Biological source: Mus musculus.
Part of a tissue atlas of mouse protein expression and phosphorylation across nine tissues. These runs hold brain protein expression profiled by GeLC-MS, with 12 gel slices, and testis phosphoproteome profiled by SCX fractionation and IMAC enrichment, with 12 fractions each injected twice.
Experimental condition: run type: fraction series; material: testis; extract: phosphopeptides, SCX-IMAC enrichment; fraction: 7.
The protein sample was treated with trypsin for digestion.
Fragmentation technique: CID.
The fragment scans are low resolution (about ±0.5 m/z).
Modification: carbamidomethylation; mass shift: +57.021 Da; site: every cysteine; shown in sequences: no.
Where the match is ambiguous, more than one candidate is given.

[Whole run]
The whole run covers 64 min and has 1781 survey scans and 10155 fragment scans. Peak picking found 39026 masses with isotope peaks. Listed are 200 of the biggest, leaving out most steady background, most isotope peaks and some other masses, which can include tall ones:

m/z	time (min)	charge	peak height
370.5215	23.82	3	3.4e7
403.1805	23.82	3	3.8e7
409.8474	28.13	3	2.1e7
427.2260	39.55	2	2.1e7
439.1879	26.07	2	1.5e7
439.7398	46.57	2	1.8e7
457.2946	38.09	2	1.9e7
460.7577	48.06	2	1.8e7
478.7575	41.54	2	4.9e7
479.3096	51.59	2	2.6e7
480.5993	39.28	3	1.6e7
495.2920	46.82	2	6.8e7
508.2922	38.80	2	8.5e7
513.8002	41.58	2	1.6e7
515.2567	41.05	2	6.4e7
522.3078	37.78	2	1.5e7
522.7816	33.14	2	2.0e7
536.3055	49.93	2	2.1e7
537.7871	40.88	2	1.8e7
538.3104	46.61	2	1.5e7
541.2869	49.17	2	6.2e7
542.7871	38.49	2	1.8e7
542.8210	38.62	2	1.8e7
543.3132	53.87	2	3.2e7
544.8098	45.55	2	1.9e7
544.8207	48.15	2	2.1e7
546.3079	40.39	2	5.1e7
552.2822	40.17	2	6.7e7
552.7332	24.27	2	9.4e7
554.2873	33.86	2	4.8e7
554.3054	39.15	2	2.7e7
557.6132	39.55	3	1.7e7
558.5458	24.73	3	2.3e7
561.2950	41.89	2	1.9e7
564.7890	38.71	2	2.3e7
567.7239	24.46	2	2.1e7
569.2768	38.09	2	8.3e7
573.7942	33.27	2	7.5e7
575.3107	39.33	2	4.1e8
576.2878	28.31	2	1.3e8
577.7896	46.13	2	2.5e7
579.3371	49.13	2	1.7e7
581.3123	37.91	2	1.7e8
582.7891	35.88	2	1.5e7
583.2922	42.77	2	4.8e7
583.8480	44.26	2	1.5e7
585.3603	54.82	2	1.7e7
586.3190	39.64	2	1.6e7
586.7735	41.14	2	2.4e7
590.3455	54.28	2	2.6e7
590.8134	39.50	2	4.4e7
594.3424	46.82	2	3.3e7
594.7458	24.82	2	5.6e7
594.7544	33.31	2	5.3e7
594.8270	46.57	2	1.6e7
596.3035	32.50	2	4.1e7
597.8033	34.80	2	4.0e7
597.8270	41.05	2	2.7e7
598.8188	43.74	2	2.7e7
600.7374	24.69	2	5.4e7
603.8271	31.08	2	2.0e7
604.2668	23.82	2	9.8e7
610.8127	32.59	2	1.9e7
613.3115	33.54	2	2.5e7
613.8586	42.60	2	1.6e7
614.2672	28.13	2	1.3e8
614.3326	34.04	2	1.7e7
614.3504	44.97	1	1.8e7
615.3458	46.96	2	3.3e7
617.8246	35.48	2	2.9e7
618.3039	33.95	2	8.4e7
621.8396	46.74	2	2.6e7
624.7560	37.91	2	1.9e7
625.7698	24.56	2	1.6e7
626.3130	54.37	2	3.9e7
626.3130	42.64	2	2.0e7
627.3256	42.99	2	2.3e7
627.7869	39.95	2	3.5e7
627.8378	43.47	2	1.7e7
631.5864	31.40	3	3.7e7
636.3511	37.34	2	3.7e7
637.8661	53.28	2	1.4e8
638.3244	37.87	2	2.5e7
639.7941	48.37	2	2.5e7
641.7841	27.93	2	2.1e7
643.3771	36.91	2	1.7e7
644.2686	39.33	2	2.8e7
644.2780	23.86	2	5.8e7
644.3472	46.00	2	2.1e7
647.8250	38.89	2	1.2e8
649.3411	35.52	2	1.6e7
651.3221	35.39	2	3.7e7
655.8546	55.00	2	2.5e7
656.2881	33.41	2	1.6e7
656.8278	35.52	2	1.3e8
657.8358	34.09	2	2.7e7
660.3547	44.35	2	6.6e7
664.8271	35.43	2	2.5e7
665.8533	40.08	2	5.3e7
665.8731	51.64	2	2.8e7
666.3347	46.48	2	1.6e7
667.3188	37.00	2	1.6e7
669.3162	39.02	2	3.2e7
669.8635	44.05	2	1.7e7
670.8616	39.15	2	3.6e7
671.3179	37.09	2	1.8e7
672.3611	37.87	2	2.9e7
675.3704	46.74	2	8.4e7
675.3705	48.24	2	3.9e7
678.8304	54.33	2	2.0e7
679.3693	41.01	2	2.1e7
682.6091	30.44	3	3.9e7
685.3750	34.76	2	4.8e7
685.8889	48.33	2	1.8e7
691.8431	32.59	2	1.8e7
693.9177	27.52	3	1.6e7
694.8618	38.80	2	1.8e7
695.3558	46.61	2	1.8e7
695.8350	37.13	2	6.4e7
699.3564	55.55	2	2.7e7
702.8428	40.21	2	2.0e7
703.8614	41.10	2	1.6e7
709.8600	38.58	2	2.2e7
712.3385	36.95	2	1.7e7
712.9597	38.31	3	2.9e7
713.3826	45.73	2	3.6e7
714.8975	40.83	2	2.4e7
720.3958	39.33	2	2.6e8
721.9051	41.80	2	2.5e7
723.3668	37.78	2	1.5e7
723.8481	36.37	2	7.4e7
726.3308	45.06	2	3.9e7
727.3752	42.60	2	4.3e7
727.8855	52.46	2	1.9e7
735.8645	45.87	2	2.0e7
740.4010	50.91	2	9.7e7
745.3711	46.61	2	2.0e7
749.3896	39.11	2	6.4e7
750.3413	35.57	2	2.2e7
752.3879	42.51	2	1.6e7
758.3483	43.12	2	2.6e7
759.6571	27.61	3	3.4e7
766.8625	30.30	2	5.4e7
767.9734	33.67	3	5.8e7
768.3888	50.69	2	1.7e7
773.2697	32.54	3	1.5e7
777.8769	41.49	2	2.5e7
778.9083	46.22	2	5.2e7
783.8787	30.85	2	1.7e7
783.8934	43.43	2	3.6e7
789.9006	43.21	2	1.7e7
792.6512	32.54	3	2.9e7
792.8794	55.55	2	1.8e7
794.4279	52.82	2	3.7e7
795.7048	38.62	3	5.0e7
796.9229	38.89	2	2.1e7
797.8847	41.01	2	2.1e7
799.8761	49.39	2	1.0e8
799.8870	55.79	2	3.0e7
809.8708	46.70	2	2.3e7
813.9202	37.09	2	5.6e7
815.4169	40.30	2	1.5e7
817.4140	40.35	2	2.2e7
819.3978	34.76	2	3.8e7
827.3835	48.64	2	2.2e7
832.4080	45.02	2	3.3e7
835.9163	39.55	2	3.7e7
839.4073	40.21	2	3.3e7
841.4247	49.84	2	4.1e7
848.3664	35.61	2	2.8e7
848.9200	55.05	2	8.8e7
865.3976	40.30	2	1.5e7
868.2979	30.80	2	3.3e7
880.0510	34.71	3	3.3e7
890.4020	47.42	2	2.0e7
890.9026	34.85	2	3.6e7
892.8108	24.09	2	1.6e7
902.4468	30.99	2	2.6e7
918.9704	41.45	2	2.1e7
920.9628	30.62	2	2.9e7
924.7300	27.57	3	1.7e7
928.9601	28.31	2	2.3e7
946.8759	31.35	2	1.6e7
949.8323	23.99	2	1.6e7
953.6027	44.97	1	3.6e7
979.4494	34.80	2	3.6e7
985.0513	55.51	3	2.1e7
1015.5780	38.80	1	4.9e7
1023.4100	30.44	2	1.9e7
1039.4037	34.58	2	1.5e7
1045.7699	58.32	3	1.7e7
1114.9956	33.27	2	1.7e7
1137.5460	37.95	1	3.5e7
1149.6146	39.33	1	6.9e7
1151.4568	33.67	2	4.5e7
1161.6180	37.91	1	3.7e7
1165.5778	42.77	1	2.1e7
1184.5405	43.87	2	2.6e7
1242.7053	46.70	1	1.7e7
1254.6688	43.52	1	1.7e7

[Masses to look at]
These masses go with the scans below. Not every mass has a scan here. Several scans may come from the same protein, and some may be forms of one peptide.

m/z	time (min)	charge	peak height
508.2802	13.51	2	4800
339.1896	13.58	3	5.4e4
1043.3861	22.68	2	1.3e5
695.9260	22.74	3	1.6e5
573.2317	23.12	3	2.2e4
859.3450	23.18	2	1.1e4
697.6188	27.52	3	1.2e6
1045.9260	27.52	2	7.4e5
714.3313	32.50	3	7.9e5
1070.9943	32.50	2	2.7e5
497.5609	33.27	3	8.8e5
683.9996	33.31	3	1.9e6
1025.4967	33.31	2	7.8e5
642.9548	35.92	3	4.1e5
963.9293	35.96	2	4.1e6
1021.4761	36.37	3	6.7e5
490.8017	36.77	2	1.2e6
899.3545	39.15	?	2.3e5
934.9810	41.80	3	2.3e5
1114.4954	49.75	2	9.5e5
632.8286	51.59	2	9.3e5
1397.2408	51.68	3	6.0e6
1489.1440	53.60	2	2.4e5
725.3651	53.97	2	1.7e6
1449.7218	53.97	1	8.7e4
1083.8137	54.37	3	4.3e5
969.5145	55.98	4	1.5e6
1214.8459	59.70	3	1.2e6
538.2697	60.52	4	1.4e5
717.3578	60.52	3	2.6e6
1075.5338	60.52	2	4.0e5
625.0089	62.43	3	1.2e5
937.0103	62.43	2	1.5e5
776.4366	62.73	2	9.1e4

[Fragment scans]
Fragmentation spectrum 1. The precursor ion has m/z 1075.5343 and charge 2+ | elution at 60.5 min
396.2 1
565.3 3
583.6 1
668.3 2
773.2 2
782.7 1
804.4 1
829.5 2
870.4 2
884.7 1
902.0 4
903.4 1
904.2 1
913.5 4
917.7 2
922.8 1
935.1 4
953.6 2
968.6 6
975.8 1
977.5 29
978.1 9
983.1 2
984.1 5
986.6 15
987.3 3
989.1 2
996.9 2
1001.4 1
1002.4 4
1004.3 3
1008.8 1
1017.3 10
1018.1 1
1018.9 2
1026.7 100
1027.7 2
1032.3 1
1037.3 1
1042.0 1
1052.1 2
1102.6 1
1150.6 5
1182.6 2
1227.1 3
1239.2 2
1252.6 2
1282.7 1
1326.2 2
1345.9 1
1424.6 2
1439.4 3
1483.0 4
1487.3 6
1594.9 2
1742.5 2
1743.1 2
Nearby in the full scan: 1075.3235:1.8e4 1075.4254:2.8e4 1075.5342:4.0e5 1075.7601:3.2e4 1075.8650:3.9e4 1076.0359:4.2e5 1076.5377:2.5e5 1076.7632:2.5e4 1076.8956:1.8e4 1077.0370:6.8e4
Fragment ions:
- 565.3: b6-H3PO4
- 870.4: b9-H3PO4
- 968.6: b9
- 1002.4: b18 2+
- 1018.9: y18 2+
- 1026.7: p-H3PO4 2+
- 1150.6: b11-H3PO4
Assignment: LVIGS[+79.9663]LPAHLS[+79.9663]PHLFGGFK, very strong, 99%
Protein: E3 ubiquitin-protein ligase ZNRF2 (Znrf2, Q71FD5)

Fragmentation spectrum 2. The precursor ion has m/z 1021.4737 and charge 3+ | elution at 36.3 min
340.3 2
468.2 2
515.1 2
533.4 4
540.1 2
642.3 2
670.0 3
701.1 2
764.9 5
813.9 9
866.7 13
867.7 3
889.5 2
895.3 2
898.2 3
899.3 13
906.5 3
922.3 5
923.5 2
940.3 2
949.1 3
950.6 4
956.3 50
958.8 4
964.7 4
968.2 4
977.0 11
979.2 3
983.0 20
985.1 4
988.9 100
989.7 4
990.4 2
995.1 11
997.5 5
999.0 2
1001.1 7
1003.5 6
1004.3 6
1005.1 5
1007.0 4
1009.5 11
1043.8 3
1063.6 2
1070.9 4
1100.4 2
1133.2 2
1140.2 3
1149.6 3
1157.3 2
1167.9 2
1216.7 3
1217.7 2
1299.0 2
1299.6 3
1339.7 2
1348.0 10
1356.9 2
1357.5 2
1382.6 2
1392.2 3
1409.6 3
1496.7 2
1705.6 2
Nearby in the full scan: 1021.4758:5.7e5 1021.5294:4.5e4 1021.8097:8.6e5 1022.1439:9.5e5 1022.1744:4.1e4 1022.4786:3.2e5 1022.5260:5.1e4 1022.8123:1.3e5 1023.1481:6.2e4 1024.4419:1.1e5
Fragment ions:
- 533.4: y5
- 670.0: b14-H3PO4 2+
- 764.9: y15-H3PO4 2+
- 813.9: y15 2+
- 866.7: y26-H3PO4 3+ or y25 3+
- 899.3: y26 3+
- 964.7: y20-H3PO4 2+
- 985.1: y19 2+
- 988.9: p-H3PO4 3+
- 1003.5: b21-H3PO4 2+
- 1009.5: a9
- 1070.9: y21 2+
- 1133.2: b23-H3PO4 2+
- 1140.2: y22-H2O 2+
- 1216.7: b24-H3PO4 2+
- 1348.0: y26 2+
- 1357.5: y12
- 1382.6: y27-H3PO4 2+
- 1409.6: b28-H3PO4 2+
Assignment: TVS[+79.9663]PSTIRDGPSSAPATPTKAPYS[+79.9663]PTTSK, moderate, 70%; T[+79.9663]VSPSTIRDGPSSAPATPTKAPYS[+79.9663]PTTSK, very weak, 10%
Protein: Deubiquitinating protein VCPIP1 (Vcpip1, Q8CDG3), if the peptide is right

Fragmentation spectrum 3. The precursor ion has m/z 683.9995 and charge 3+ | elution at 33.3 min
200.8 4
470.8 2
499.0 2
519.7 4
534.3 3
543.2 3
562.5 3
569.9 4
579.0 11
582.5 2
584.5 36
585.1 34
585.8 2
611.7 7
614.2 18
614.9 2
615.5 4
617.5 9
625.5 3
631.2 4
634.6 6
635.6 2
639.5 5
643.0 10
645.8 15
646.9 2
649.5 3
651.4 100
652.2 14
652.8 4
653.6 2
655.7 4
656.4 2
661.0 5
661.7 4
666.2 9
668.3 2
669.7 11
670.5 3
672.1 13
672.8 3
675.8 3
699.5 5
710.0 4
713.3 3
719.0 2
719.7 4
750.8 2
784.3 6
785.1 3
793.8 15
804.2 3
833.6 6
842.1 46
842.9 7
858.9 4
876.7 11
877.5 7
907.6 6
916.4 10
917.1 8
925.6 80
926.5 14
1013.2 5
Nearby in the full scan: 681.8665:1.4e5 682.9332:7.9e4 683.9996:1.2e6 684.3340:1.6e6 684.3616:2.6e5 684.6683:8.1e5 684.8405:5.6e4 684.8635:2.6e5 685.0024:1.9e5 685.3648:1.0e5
Fragment ions:
- 614.2: y6
- 617.5: y18 3+
- 643.0: y13 2+
- 651.4: p-H3PO4 3+
- 669.7: b14-H3PO4 2+
- 699.5: y14 2+
- 793.8: y16 2+ or b16-H2O 2+
- 842.1: y17 2+
- 876.7: y18-H3PO4 2+
- 916.4: y18-H2O 2+
- 925.6: y18 2+
Assignment: TVS[+79.9663]PSTIRDGPSSAPATPTK, strong, 90%; TVSPS[+79.9663]TIRDGPSSAPATPTK, very weak, 5%
Protein: Deubiquitinating protein VCPIP1 (Vcpip1, Q8CDG3)

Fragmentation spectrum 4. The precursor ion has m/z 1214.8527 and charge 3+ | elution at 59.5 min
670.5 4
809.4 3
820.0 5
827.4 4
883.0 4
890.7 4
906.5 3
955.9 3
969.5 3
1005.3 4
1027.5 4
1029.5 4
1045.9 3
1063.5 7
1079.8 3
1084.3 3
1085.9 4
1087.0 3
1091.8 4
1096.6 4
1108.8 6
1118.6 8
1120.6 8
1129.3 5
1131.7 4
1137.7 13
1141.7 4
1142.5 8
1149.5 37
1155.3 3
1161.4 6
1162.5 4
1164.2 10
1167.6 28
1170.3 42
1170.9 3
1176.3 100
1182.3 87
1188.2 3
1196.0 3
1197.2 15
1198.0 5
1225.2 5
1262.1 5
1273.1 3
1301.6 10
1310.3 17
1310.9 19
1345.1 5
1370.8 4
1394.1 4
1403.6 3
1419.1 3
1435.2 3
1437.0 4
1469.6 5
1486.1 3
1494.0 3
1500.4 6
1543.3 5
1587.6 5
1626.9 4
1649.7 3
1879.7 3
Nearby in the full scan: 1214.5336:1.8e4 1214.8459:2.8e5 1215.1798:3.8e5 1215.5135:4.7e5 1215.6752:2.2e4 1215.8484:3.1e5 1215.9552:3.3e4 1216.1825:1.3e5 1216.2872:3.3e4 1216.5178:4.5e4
Fragment ions:
- 670.5: y6
- 969.5: y9
- 1005.3: b9-H2O
- 1027.5: y18 2+
- 1118.6: b29 3+
- 1120.6: y19 2+ or b10
- 1167.6: y11-H2O
- 1182.3: p-H3PO4 3+
- 1262.1: y22 2+
- 1301.6: y23-H2O 2+
- 1310.9: y23 2+
- 1345.1: y24-H3PO4 2+
- 1394.1: y24 2+
- 1403.6: b13
- 1486.1: y26 2+
- 1543.3: y27 2+
Assignment: TTS[+79.9663]TSNPSS[+79.9663]PAPDWYKDFVTDTDAEVLEHSGK, very weak, 30%; TTSTS[+79.9663]NPSS[+79.9663]PAPDWYKDFVTDTDAEVLEHSGK, very weak, 20%; TT[+79.9663]STSNPSS[+79.9663]PAPDWYKDFVTDTDAEVLEHSGK, very weak, 15%; T[+79.9663]TSTSNPSS[+79.9663]PAPDWYKDFVTDTDAEVLEHSGK, very weak, 15%
Protein: Transcriptional regulator ATRX (Atrx, Q61687), if the peptide is right

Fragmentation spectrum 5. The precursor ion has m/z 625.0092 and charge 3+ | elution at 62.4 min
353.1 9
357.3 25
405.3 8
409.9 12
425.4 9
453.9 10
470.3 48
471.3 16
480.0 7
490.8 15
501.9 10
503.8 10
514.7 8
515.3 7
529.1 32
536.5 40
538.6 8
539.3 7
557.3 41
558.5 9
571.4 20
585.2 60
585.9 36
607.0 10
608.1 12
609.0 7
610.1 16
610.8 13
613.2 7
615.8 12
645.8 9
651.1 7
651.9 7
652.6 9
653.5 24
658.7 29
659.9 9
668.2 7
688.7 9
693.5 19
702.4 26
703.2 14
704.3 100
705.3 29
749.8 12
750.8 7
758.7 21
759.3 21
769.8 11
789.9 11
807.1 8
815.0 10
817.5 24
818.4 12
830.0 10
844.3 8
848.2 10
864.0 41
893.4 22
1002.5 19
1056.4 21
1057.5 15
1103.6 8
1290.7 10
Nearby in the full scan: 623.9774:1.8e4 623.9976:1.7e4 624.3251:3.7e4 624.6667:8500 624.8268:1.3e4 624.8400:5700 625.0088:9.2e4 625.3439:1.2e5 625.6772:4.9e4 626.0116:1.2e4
Fragment ions:
- 357.3: y3
- 470.3: y4
- 471.3: y4 iso1
- 480.0: b8-H3PO4 2+
- 490.8: y8 2+
- 529.1: b8 2+
- 536.5: b9-H3PO4 2+
- 539.3: y5-H2O
- 557.3: y5
- 585.2: b9 2+
- 610.1: b10-H3PO4 2+
- 651.1: b5
- 653.5: b11-H3PO4 2+
- 658.7: b10 2+
- 693.5: b11-H2O 2+
- 702.4: b11 2+
- 704.3: y6
- 705.3: y6 iso1
- 759.3: b12 2+
- 815.0: b14-H3PO4 2+
- 817.5: y7
- 818.4: y7 iso1
- 864.0: b14 2+
- 893.4: b7
- 1056.4: b8
- 1057.5: b8 iso1
Assignment: IKS[+79.9663]LEEIYLFSLPIK, very strong, 98%
Protein: Small ribosomal subunit protein uS5 (Rps2, P25444)

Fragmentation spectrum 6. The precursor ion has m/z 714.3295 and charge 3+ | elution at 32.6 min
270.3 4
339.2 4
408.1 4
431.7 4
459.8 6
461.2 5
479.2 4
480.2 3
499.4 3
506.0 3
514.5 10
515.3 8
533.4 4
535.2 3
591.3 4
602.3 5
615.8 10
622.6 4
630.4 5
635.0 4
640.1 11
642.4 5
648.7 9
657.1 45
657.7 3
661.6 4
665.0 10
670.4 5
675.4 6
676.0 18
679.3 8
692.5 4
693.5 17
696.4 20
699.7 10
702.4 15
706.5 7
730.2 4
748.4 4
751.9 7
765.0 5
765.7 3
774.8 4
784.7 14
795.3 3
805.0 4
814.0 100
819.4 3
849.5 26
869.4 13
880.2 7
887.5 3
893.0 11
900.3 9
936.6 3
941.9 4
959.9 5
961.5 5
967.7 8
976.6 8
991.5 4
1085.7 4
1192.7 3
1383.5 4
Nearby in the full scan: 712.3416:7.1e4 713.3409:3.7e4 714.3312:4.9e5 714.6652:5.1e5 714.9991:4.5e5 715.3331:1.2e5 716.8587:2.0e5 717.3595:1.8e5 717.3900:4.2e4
Fragment ions:
- 339.2: b4-H2O
- 431.7: y8-H3PO4 2+
- 533.4: y5
- 591.3: b13 2+
- 602.3: y6-H3PO4
- 630.4: y12-H3PO4 2+
- 640.1: b14 2+
- 657.1: y19 3+
- 676.0: y20 3+
- 679.3: y12 2+
- 765.0: y15-H3PO4 2+
- 814.0: y15 2+
- 849.5: y16 2+
- 887.5: y18-H3PO4 2+
- 893.0: y17 2+
Assignment: DGPSSAPATPTKAPYS[+79.9663]PTTSK, strong, 95%
Protein: Deubiquitinating protein VCPIP1 (Vcpip1, Q8CDG3)

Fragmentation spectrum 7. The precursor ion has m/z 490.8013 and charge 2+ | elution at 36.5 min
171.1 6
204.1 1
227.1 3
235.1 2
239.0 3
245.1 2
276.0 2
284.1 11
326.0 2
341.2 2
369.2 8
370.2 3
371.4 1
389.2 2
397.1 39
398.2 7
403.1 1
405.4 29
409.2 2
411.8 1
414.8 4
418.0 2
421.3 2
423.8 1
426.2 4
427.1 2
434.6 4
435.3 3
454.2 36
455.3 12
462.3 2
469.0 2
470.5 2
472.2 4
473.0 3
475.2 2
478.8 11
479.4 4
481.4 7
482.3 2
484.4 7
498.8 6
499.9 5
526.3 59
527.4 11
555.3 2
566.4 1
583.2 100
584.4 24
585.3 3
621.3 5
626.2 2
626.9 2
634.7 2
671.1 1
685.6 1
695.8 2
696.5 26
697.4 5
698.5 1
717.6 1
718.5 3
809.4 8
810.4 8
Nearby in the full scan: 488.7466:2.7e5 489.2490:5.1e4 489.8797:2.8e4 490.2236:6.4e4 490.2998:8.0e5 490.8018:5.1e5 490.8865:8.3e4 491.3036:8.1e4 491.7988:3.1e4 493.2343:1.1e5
Fragment ions:
- 171.1: b2
- 284.1: b3
- 369.2: a4
- 397.1: b4
- 398.2: b4 iso1
- 405.4: y9 2+
- 454.2: b5
- 455.3: b5 iso1
- 481.4: p-H2O 2+
- 526.3: y6
- 527.4: y6 iso1
- 583.2: y7
- 584.4: y7 iso1
- 696.5: y8
- 697.4: y8 iso1
- 809.4: y9
Assignment: AVLLGPPGAGK via the M+1 peak, moderate, 75%; TPSIKGIHK, very weak, 15%
Protein: Adenylate kinase 2, mitochondrial (Ak2, Q9WTP6), if the peptide is right

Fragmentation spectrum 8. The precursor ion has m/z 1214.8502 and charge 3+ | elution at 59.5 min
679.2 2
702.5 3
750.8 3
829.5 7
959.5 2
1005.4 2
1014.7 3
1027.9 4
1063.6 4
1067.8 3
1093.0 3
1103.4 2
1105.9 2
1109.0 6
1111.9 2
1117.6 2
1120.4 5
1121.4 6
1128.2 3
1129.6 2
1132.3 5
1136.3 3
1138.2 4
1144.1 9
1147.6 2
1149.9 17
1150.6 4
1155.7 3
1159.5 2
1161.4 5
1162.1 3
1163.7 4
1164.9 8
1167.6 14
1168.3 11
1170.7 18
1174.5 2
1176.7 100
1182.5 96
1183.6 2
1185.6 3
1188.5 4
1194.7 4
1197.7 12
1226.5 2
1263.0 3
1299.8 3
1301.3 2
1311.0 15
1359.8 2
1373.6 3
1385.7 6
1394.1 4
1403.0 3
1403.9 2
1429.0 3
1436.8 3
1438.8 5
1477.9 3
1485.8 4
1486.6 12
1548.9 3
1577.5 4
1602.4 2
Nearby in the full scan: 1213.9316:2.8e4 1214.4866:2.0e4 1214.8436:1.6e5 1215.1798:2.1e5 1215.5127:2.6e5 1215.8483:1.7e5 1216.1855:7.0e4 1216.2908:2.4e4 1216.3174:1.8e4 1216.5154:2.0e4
Fragment ions:
- 1167.6: y11-H2O
- 1182.5: p-H3PO4 3+
- 1185.6: y11
- 1311.0: y23 2+
- 1394.1: y24 2+
- 1486.6: y26 2+
Assignment: TTSTS[+79.9663]NPSS[+79.9663]PAPDWYKDFVTDTDAEVLEHSGK, very weak, 25%; TTS[+79.9663]TSNPSS[+79.9663]PAPDWYKDFVTDTDAEVLEHSGK, very weak, 15%; T[+79.9663]TSTSNPSS[+79.9663]PAPDWYKDFVTDTDAEVLEHSGK, very weak, 10%; TT[+79.9663]STSNPSS[+79.9663]PAPDWYKDFVTDTDAEVLEHSGK, very weak, 10%
Protein: Transcriptional regulator ATRX (Atrx, Q61687), if the peptide is right

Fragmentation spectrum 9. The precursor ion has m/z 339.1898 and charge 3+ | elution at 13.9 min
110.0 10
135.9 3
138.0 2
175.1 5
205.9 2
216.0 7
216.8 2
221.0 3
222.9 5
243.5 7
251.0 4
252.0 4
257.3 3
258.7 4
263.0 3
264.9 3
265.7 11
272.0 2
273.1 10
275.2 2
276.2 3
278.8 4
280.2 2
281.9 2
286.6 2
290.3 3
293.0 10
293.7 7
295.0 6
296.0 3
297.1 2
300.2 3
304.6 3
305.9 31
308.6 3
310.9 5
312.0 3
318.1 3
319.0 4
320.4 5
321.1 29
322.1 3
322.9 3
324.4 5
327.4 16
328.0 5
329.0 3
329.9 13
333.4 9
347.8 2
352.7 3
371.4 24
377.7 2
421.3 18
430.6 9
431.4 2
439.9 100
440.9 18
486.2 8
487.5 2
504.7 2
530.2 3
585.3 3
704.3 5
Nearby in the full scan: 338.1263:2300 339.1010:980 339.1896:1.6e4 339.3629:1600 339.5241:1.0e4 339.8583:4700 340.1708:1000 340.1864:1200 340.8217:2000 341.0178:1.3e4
Fragment ions:
- 110.0: Imm-H
- 175.1: y1
- 265.7: b4 2+
- 273.1: y2-NH3
- 275.2: b2
- 290.3: y2
- 293.0: y5 2+
- 333.4: p-H2O 3+
- 371.4: y6 2+
- 421.3: b7 2+
- 439.9: y7 2+
- 486.2: y4
- 530.2: b4
- 585.3: y5
Assignment: HHRVPVDR, very strong, 99%
Protein: ATP-binding cassette sub-family A member 17 (Abca17, E9PX95)

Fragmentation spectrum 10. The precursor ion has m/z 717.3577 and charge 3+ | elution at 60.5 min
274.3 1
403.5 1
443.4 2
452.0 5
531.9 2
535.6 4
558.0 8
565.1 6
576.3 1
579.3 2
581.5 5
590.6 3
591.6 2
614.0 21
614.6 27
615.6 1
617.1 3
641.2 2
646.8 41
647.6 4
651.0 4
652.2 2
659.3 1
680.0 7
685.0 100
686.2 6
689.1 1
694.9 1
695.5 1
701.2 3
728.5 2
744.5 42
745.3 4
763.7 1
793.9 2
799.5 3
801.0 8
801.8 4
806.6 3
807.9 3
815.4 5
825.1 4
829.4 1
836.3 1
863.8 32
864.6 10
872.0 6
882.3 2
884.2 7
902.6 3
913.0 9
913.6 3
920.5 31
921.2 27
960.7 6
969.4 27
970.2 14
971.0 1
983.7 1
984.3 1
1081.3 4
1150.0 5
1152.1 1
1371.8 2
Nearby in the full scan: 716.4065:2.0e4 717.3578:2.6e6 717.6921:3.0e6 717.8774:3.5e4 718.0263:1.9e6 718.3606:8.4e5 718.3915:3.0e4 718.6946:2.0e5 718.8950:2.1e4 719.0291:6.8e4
Fragment ions:
- 614.0: y17-H3PO4 3+ or b17-H2O 3+
- 646.8: y17 3+ or y12-H3PO4 2+
- 685.0: p-H3PO4 3+
- 744.5: y13 2+
- 801.0: y14 2+
- 863.8: y16-H3PO4 2+
- 872.0: b15 2+
- 902.6: y8
- 913.0: y16 2+
- 969.4: y17 2+
- 983.7: b10-H3PO4
Assignment: LVIGS[+79.9663]LPAHLS[+79.9663]PHLFGGFK, very strong, 99%
Protein: E3 ubiquitin-protein ligase ZNRF2 (Znrf2, Q71FD5)

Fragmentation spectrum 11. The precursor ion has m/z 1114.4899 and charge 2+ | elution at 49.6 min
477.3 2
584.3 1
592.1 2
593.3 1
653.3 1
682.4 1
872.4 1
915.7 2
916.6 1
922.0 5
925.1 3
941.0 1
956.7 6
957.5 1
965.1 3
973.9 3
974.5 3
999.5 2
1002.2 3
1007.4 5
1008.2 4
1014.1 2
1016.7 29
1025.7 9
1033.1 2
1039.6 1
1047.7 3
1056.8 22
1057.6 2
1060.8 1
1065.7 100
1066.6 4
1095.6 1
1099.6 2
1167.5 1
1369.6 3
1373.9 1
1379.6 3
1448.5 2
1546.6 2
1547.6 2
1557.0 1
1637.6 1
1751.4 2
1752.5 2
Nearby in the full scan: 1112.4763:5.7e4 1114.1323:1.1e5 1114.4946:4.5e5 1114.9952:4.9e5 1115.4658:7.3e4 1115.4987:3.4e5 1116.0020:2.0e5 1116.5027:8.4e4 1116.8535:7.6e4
Fragment ions:
- 477.3: y4
- 584.3: b6-H3PO4
- 925.1: y17-H3PO4 2+
- 965.1: y17-H2O 2+
- 973.9: y17 2+
- 1065.7: p-H3PO4 2+
- 1379.6: y12
Assignment: S[+79.9663]NSQGKS[+79.9663]PDLHLLVDVACK, weak, 45%; SNS[+79.9663]QGKS[+79.9663]PDLHLLVDVACK, weak, 40%
Protein: Heat shock factor protein 5 (Hsf5, Q5ND04)

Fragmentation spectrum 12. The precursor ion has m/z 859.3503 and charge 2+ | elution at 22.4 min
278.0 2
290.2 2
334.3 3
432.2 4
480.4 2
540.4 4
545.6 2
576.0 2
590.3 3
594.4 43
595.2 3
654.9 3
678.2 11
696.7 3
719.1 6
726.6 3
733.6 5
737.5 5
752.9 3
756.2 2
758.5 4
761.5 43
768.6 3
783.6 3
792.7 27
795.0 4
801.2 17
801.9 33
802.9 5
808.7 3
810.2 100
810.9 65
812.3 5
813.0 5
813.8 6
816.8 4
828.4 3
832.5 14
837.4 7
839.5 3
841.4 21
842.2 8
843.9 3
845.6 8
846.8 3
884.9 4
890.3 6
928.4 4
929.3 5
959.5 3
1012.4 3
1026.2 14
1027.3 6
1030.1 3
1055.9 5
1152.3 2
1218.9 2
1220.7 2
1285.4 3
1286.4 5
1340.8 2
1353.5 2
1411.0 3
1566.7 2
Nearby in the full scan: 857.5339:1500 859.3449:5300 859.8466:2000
Fragment ions:
- 432.2: b4
- 590.3: b6
- 594.4: y5
- 595.2: y5 iso1
- 761.5: y6
- 810.2: p-H3PO4 2+
- 828.4: b8
- 890.3: y7
- 929.3: a9
- 959.5: y8-H3PO4
- 1026.2: b10-H3PO4
- 1027.3: b10-H3PO4 iso1
- 1286.4: y11
Assignment: TTNDSAAS[+79.9663]ES[+79.9663]PPPKR, strong, 90%; TTNDS[+79.9663]AASES[+79.9663]PPPKR, very weak, 5%
Protein: DNA (cytosine-5)-methyltransferase 3B (Dnmt3b, O88509)

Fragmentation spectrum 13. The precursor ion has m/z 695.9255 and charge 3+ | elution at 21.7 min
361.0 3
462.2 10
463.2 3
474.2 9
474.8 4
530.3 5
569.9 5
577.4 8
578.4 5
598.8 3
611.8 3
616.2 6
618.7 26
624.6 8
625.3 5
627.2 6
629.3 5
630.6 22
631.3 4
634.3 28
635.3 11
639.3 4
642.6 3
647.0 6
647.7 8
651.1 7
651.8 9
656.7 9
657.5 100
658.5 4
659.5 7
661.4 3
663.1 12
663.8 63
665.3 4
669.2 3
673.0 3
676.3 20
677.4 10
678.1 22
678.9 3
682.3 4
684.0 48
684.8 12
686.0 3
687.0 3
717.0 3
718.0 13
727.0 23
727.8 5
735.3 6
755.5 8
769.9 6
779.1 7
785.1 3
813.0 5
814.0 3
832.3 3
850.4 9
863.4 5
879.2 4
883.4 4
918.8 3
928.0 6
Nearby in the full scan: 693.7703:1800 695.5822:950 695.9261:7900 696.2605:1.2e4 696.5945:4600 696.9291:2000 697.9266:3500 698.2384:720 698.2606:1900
Fragment ions:
- 462.2: y4
- 463.2: y4 iso1
- 474.2: y9-H2O 2+
- 530.3: b5
- 569.9: b11-H3PO4 2+
- 577.4: y5
- 618.7: b11 2+
- 627.2: b12-H3PO4 2+
- 634.3: y6
- 635.3: y6 iso1
- 663.8: p-H3PO4 3+
- 665.3: y13-H3PO4 2+
- 676.3: b12 2+
- 678.1: b13-H3PO4 2+
- 727.0: b13 2+
- 735.3: y7
- 755.5: b14 2+
- 832.3: y8-H2O
- 850.4: y8
- 883.4: b8
Assignment: AKTTQEGS[+79.9663]S[+79.9663]ADDTGDTEGR, strong, 85%
Protein: Transcriptional regulator ATRX (Atrx, Q61687)

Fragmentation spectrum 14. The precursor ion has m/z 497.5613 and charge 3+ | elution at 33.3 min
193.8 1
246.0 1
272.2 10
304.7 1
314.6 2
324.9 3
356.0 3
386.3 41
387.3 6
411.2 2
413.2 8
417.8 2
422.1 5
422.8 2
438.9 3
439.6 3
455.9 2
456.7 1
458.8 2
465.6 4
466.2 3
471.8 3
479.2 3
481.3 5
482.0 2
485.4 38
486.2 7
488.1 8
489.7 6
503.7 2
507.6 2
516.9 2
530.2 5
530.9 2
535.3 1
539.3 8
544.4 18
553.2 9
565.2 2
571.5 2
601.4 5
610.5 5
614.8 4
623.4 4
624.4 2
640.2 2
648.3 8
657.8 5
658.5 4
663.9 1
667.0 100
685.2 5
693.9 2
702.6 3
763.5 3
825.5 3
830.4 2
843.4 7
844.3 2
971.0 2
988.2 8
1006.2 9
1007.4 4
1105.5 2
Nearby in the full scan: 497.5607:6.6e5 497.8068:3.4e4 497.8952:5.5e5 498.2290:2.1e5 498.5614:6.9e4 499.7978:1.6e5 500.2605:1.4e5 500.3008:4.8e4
Fragment ions:
- 272.2: y2
- 324.9: y5 2+
- 386.3: y3
- 387.3: y3 iso1
- 413.2: b8-H2O 2+
- 422.1: b8 2+
- 485.4: y4
- 486.2: y4 iso1
- 544.4: b10-H2O 2+
- 553.2: b10 2+
- 610.5: b11 2+
- 623.4: y10 2+
- 648.3: y5
- 667.0: y11 2+
- 702.6: y12 2+
- 763.5: y6
- 843.4: b8
- 844.3: b8 iso1
- 1006.2: b9
- 1007.4: b9 iso1
Assignment: SASVHDMDYVNPR, very strong, 99%
Protein: Golgi-specific brefeldin A-resistance guanine nucleotide exchange factor 1 (Gbf1, Q6DFZ1)

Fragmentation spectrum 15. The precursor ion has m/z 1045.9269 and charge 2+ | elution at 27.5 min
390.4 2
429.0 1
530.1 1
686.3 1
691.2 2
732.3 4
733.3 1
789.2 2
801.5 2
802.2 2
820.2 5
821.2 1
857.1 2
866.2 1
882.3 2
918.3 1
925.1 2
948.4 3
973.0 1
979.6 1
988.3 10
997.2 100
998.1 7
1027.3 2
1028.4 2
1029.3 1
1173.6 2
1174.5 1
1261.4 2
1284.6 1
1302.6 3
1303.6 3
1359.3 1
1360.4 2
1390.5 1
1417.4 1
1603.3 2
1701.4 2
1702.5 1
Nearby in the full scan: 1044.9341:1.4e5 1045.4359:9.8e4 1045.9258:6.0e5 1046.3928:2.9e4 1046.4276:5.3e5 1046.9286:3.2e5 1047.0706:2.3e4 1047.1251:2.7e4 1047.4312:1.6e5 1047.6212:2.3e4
Fragment ions:
- 691.2: b6-H3PO4
- 732.3: y6
- 733.3: y6 iso1
- 801.5: y14-H3PO4 2+
- 820.2: b7-H3PO4
- 821.2: b7-H3PO4 iso1
- 997.2: p-H3PO4 2+
- 1027.3: y9-H2O
- 1261.4: b11-H3PO4
- 1302.6: y11
- 1303.6: y11 iso1
- 1390.5: b12-H3PO4
Assignment: YVES[+79.9663]DDEKPTDENVNEK, very strong, 99%
Protein: Transcriptional regulator ATRX (Atrx, Q61687)

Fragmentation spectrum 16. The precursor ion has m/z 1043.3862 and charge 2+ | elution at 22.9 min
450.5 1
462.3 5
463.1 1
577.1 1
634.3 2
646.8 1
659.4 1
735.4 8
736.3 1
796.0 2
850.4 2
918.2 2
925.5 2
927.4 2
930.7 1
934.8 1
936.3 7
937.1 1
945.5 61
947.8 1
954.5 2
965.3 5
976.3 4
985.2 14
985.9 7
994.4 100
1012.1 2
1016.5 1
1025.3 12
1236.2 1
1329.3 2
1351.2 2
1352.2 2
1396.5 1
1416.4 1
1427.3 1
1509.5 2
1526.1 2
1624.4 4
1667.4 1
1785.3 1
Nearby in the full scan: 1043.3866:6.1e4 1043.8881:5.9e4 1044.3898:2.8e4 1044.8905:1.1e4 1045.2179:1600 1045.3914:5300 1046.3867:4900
The same neutral mass as scan 13, at another charge. The peaks in common include scan 13's y4, y6 and y7.
Fragment ions:
- 462.3: y4
- 463.1: y4 iso1
- 634.3: y6
- 735.4: y7
- 736.3: y7 iso1
- 965.3: y9
- 994.4: p-H3PO4 2+
- 1351.2: b12
- 1352.2: b12 iso1
- 1509.5: b14
- 1624.4: b15
Assignment: AKTTQEGS[+79.9663]S[+79.9663]ADDTGDTEGR, strong, 95%
Protein: Transcriptional regulator ATRX (Atrx, Q61687)

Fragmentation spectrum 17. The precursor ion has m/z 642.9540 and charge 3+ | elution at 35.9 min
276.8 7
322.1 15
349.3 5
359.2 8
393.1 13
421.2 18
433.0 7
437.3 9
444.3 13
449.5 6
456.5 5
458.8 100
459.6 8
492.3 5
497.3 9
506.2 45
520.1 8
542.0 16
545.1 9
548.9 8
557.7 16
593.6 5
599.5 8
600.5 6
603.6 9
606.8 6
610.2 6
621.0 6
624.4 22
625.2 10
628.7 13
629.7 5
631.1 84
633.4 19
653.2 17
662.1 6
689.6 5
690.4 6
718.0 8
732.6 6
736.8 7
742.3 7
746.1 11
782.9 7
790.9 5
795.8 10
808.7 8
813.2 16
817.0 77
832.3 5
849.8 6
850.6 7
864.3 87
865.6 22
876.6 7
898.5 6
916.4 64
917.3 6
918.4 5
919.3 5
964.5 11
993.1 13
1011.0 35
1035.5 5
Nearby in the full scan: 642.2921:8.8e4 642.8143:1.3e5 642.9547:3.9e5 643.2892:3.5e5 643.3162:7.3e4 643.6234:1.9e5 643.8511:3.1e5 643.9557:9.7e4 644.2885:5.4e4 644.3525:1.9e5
Fragment ions:
- 444.3: y4
- 458.8: y8 2+
- 497.3: b8-H2O 2+
- 506.2: b8 2+
- 520.1: b4-H2O
- 548.9: y10-H2O 2+
- 557.7: y10 2+
- 628.7: y11-H2O 2+
- 653.2: b5
- 662.1: b11 2+
- 742.3: b12 2+
- 746.1: y13 2+
- 813.2: b6
- 817.0: y14-H2O 2+
- 832.3: b14-H2O 2+
- 916.4: y8
- 917.3: y8 iso1
Assignment: YLCTDCPTPSQCVVAR, strong, 90%
Protein: Piwi-like protein 1 (Piwil1, Q9JMB7)

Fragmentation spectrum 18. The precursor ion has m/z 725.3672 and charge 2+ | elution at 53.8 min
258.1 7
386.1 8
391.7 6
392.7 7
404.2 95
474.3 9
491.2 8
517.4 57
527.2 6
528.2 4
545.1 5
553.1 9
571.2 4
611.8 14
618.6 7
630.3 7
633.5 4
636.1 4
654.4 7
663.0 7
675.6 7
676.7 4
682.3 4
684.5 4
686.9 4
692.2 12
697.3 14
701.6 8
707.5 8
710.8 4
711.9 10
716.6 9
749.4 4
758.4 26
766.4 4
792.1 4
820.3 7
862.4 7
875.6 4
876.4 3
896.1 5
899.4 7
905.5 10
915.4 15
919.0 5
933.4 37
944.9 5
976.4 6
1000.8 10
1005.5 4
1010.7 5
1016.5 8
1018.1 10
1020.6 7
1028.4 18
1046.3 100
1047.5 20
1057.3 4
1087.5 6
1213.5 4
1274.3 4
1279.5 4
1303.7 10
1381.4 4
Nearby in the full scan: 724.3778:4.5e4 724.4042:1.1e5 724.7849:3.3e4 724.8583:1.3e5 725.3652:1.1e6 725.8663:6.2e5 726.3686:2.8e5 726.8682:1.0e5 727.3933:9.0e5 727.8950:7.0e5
Fragment ions:
- 258.1: a3
- 404.2: y3
- 474.3: b5
- 517.4: y4
- 527.2: b6-H2O
- 545.1: b6
- 630.3: y5
- 684.5: y6-NH3
- 692.2: b7
- 701.6: y6
- 716.6: p-H2O 2+
- 749.4: b8
- 758.4: y7
- 820.3: b9
- 905.5: y8
- 915.4: b10-H2O
- 933.4: b10
- 976.4: y9
- 1028.4: b11-H2O
- 1046.3: b11
- 1279.5: y12
- 1303.7: b13
Assignment: VADGMAFGALLPCK, very strong, 99%
Protein: Poly [ADP-ribose] polymerase (Parp1, Q921K2)

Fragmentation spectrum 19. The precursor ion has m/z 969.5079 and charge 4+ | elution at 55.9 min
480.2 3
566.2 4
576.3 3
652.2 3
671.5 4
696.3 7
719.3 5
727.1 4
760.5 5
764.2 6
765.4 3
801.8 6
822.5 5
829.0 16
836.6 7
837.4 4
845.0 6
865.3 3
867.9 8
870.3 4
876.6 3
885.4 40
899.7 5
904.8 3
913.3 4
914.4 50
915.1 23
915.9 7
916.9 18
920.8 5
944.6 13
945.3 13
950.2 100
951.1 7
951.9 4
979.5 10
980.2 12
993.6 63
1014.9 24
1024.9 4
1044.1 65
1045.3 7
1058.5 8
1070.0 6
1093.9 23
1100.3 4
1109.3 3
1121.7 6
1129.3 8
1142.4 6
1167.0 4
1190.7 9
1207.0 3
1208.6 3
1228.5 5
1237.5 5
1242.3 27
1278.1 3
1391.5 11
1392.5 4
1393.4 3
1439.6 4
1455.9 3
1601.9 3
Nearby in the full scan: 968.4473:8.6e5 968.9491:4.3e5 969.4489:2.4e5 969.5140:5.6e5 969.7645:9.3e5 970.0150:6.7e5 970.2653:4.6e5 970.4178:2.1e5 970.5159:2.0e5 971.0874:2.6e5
Fragment ions:
- 566.2: b5-H2O
- 914.4: y18 2+ or y8-H2O
- 945.3: b19 2+
- 950.2: y19 2+
- 979.5: b10-H2O or b20-H2O 2+
- 993.6: y20 2+
- 1014.9: b21-H2O 2+
- 1044.1: y21 2+
- 1093.9: y22 2+
- 1242.3: y25 2+
- 1601.9: b16
Assignment: IFPPESSAPAPLALPLSVTSAPTAVNSSAPADKPLSNMK via the M+1 peak, very weak, 30%; IFPPESSAPAPLALPLSVTSAPTAVNSSAPADKPLSN[+0.9840]MK, very weak, 25%; IFPPESSAPAPLALPLSVTSAPTAVN[+0.9840]SSAPADKPLSNMK, very weak, 5%
Protein: Poly [ADP-ribose] polymerase (Parp1, Q921K2), if the peptide is right

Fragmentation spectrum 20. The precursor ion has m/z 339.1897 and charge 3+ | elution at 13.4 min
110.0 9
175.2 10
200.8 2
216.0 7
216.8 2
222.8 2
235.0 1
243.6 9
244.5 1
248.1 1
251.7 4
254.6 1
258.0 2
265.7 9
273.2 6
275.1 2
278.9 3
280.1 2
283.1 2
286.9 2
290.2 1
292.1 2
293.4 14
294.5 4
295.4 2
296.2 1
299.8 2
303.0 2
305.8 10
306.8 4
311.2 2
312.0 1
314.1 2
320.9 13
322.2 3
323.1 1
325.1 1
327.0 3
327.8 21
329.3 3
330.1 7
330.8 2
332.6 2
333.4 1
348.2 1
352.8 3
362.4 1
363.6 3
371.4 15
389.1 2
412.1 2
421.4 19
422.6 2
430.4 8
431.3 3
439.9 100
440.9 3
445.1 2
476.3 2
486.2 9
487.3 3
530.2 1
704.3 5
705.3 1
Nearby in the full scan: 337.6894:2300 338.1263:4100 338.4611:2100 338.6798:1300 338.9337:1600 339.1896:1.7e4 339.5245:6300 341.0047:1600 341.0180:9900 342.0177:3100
Same precursor as scan 9. Shared peaks include that scan's b4 2+, b7 2+, y1, y4, y5 2+, y6 2+ and y7 2+.
Fragment ions:
- 110.0: Imm-H
- 175.2: y1
- 243.6: y4 2+
- 265.7: b4 2+
- 273.2: y2-NH3
- 293.4: y5 2+
- 371.4: y6 2+
- 389.1: y3
- 421.4: b7 2+
- 439.9: y7 2+
- 486.2: y4
- 487.3: y4 iso1
Assignment: HHRVPVDR, very strong, 99%
Protein: ATP-binding cassette sub-family A member 17 (Abca17, E9PX95)

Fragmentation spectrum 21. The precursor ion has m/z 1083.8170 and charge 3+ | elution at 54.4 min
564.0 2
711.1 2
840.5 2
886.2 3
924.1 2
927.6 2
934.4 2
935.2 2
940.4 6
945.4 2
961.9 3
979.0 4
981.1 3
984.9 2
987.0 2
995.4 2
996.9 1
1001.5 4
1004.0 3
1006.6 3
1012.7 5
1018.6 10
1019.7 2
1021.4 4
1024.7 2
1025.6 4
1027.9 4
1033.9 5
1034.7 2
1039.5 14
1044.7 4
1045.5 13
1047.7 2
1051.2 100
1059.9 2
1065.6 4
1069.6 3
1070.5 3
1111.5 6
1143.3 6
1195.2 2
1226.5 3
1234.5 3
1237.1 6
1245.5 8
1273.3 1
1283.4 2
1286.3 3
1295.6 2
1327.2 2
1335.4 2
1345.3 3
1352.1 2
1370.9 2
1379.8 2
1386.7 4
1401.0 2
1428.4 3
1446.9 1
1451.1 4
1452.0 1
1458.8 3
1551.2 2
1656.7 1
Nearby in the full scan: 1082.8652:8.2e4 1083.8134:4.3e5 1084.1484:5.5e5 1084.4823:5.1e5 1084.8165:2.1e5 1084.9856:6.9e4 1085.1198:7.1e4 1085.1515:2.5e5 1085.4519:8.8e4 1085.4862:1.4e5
Fragment ions:
- 981.1: y17 2+
- 1012.7: b18 2+
- 1051.2: p-H3PO4 3+
- 1111.5: y9
- 1195.2: y21 2+
- 1226.5: y10
- 1245.5: y22 2+
- 1283.4: y11
- 1352.1: b24-H3PO4 2+
- 1428.4: y25 2+
- 1458.8: b25 2+
- 1656.7: b15-H3PO4
Assignment: S[+79.9663]LNS[+79.9663]VVTSEPDKHSLLVGDFREDDDTTL, moderate, 65%; S[+79.9663]LNSVVT[+79.9663]SEPDKHSLLVGDFREDDDTTL, very weak, 10%; S[+79.9663]LNSVVTS[+79.9663]EPDKHSLLVGDFREDDDTTL, very weak, 5%
Protein: Copper-transporting ATPase 1 (Atp7a, Q64430)

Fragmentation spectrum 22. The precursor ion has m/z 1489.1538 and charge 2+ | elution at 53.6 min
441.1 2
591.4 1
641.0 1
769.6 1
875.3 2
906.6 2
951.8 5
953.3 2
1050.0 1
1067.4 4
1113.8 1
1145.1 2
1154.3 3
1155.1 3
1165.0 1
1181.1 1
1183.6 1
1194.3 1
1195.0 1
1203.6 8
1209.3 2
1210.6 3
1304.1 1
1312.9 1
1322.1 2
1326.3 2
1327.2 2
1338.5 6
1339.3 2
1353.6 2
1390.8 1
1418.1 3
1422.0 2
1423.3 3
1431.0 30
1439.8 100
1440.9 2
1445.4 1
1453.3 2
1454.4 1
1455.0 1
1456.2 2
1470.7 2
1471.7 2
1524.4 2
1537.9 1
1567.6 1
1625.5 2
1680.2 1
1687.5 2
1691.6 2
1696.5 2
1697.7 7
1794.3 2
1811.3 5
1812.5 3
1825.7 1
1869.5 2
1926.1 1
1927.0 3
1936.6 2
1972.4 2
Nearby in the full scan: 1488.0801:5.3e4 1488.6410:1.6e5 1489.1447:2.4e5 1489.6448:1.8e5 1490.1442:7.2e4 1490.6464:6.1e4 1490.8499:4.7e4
Fragment ions:
- 1067.4: b11-H3PO4
- 1154.3: y19-H3PO4 2+
- 1203.6: y19 2+
- 1209.3: y9
- 1338.5: y10
- 1339.3: y10 iso1
- 1439.8: p-H3PO4 2+
- 1696.5: y13
Assignment: SLAALDALNT[+79.9663]DDENDEEEYEAWKVR via the M+1 peak, moderate, 80%; S[+79.9663]LAALDALNTDDENDEEEYEAWKVR via the M+1 peak, very weak, 10%
Protein: Microfibrillar-associated protein 1A (Mfap1a, C0HKD8)

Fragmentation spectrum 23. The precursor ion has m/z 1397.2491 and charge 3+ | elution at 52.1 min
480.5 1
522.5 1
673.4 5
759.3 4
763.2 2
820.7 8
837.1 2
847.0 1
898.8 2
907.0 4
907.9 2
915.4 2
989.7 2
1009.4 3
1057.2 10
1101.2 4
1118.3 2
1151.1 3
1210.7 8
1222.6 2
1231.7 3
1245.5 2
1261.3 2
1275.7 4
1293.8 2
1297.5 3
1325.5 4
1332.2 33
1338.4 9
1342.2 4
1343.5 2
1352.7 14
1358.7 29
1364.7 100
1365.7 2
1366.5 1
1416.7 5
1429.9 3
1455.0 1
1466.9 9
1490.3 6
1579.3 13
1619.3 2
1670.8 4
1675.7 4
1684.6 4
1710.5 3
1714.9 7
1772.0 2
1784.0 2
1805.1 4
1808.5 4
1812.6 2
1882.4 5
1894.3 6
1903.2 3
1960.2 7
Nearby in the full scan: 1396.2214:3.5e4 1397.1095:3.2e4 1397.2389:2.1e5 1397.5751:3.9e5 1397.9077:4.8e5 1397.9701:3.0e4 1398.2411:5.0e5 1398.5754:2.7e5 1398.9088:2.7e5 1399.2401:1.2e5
Fragment ions:
- 763.2: y6
- 915.4: y16 2+
- 1009.4: y8
- 1057.2: y19 2+
- 1261.3: b12-NH3
- 1332.2: y11
- 1364.7: p-H3PO4 3+
- 1490.3: y13
- 1675.7: y29 2+
- 1812.6: b17-H3PO4
Assignment: AQSASVES[+79.9663]IPEVLEECTS[+79.9663]PADHSDSASVHDMDYVNPR, very weak, 25%; AQS[+79.9663]ASVES[+79.9663]IPEVLEECTSPADHSDSASVHDMDYVNPR, very weak, 15%; AQS[+79.9663]ASVESIPEVLEECTS[+79.9663]PADHSDSASVHDMDYVNPR, very weak, 15%; AQSAS[+79.9663]VES[+79.9663]IPEVLEECTSPADHSDSASVHDMDYVNPR, very weak, 10%
Protein: Golgi-specific brefeldin A-resistance guanine nucleotide exchange factor 1 (Gbf1, Q6DFZ1), if the peptide is right

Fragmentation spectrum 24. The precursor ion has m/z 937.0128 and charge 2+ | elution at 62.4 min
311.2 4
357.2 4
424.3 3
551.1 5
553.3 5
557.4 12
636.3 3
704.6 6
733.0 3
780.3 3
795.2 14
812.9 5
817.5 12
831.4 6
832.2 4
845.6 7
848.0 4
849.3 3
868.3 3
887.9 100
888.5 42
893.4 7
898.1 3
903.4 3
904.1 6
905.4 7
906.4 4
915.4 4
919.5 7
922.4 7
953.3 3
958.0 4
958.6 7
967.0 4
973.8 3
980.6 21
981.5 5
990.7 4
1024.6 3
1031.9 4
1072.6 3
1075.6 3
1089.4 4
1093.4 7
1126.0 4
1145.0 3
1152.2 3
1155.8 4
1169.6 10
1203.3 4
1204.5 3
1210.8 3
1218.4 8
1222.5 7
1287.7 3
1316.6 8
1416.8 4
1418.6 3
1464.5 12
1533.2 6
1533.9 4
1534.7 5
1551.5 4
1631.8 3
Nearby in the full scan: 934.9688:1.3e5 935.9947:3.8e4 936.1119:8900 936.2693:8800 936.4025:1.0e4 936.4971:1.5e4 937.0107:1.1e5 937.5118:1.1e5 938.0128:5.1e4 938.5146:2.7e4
Same neutral mass as scan 5, in a different charge state and at about the same time. Recurring here: scan 5's b7, y3, y5, y6 and y7.
Fragment ions:
- 311.2: b3-H3PO4
- 357.2: y3
- 424.3: b4-H3PO4
- 553.3: b5-H3PO4
- 557.4: y5
- 704.6: y6
- 733.0: y12 2+
- 780.3: b6
- 795.2: b7-H3PO4
- 817.5: y7
- 887.9: p-H3PO4 2+
- 893.4: b7
- 958.6: b8-H3PO4
- 980.6: y8
- 981.5: y8 iso1
- 1075.6: y9-H2O
- 1169.6: b9
- 1218.4: b10-H3PO4
- 1316.6: b10
- 1418.6: b12-H3PO4
- 1464.5: y12
- 1533.9: y13-H3PO4
- 1631.8: y13
Assignment: IKS[+79.9663]LEEIYLFSLPIK, very strong, 99%
Protein: Small ribosomal subunit protein uS5 (Rps2, P25444)

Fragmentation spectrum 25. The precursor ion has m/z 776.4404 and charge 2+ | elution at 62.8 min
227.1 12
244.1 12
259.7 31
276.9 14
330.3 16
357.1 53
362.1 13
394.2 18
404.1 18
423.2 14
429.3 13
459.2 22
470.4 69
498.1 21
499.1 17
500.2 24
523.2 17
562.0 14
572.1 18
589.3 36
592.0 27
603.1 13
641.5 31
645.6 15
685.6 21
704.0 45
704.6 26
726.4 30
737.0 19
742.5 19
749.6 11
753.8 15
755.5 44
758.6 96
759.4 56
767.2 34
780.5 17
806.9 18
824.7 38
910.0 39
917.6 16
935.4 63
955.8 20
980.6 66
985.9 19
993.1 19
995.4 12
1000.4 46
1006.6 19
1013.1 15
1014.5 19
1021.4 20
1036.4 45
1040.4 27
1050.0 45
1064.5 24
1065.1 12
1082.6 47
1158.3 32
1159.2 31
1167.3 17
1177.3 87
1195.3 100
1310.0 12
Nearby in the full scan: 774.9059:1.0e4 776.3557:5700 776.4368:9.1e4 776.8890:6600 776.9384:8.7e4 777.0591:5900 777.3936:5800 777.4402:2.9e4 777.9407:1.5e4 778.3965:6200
Against scan 5, the neutral mass is about 321.14 Da lighter. Recurring here: that scan's y3, y4 and y6. Shifted by that mass: that scan's b5 to 330.3 (b3 here), b7 to 572.1 (b5 here).
Fragment ions:
- 330.3: b3
- 357.1: y3
- 459.2: b4
- 470.4: y4
- 572.1: b5
- 704.6: y6
- 767.2: p-H2O 2+
- 980.6: y8
- 995.4: b8
- 1064.5: b9-H2O
- 1082.6: b9
- 1195.3: b10
Assignment: SLEEIYLFSLPIK, very strong, 99%
Protein: Small ribosomal subunit protein uS5 (Rps2, P25444)

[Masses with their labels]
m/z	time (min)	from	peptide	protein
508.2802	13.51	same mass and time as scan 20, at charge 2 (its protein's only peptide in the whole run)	HHRVPVDR	Abca17 (rests on one peptide)
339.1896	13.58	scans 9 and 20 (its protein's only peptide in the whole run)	HHRVPVDR	Abca17 (rests on one peptide)
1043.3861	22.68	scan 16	AKTTQEGS[+79.9663]S[+79.9663]ADDTGDTEGR	Atrx
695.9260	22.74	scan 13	AKTTQEGS[+79.9663]S[+79.9663]ADDTGDTEGR	Atrx
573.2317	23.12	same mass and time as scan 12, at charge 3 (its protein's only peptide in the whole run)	TTNDSAAS[+79.9663]ES[+79.9663]PPPKR (site uncertain)	Dnmt3b (rests on one peptide)
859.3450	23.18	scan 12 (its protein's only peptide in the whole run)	TTNDSAAS[+79.9663]ES[+79.9663]PPPKR (site uncertain)	Dnmt3b (rests on one peptide)
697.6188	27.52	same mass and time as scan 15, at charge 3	YVES[+79.9663]DDEKPTDENVNEK	Atrx
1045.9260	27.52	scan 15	YVES[+79.9663]DDEKPTDENVNEK	Atrx
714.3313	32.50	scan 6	DGPSSAPATPTKAPYS[+79.9663]PTTSK	Vcpip1
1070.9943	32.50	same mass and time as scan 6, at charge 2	DGPSSAPATPTKAPYS[+79.9663]PTTSK	Vcpip1
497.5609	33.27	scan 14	SASVHDMDYVNPR	Gbf1
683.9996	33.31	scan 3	TVS[+79.9663]PSTIRDGPSSAPATPTK (site uncertain)	Vcpip1
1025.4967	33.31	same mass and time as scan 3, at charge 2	TVS[+79.9663]PSTIRDGPSSAPATPTK (site uncertain)	Vcpip1
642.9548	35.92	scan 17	YLCTDCPTPSQCVVAR	Piwil1
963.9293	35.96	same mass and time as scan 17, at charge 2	YLCTDCPTPSQCVVAR	Piwil1
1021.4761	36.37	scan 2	TVS[+79.9663]PSTIRDGPSSAPATPTKAPYS[+79.9663]PTTSK (uncertain)	Vcpip1, if the peptide is right
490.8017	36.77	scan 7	AVLLGPPGAGK via the M+1 peak (uncertain)	Ak2, if the peptide is right
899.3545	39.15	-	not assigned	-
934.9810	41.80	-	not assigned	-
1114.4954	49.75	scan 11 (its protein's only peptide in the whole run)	S[+79.9663]NSQGKS[+79.9663]PDLHLLVDVACK (site uncertain)	Hsf5 (rests on one peptide)
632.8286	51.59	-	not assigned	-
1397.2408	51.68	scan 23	AQSASVES[+79.9663]IPEVLEECTS[+79.9663]PADHSDSASVHDMDYVNPR (only a guess)	Gbf1, if the peptide is right
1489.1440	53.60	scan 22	SLAALDALNT[+79.9663]DDENDEEEYEAWKVR via the M+1 peak (site uncertain)	Mfap1a
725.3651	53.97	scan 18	VADGMAFGALLPCK	Parp1
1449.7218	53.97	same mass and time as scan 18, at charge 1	VADGMAFGALLPCK	Parp1
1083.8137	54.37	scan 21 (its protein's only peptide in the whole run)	S[+79.9663]LNS[+79.9663]VVTSEPDKHSLLVGDFREDDDTTL (site uncertain)	Atp7a (rests on one peptide)
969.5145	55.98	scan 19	IFPPESSAPAPLALPLSVTSAPTAVNSSAPADKPLSNMK via the M+1 peak (only a guess)	Parp1, if the peptide is right
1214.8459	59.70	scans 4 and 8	TTS[+79.9663]TSNPSS[+79.9663]PAPDWYKDFVTDTDAEVLEHSGK (only a guess)	Atrx, if the peptide is right
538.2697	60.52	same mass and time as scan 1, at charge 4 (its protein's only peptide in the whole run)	LVIGS[+79.9663]LPAHLS[+79.9663]PHLFGGFK	Znrf2 (rests on one peptide)
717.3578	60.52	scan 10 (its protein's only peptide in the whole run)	LVIGS[+79.9663]LPAHLS[+79.9663]PHLFGGFK	Znrf2 (rests on one peptide)
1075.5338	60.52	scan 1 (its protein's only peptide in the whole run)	LVIGS[+79.9663]LPAHLS[+79.9663]PHLFGGFK	Znrf2 (rests on one peptide)
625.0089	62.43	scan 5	IKS[+79.9663]LEEIYLFSLPIK	Rps2
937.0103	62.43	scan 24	IKS[+79.9663]LEEIYLFSLPIK	Rps2
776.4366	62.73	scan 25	SLEEIYLFSLPIK	Rps2

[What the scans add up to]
- Scans 3 and 6: 2 peptides of Deubiquitinating protein VCPIP1 (Vcpip1, Q8CDG3). These scans cover residues 744-772 of its 1220 residues. Scan 2 may belong here too.
- Scans 5, 24 and 25: 2 peptides of Small ribosomal subunit protein uS5 (Rps2, P25444). These scans cover residues 75-89 of its 293 residues.
- Scans 13, 15 and 16: 2 peptides of Transcriptional regulator ATRX (Atrx, Q61687). These scans cover residues 89-105 and 847-865 of its 2476 residues. Scans 4 and 8 may belong here too.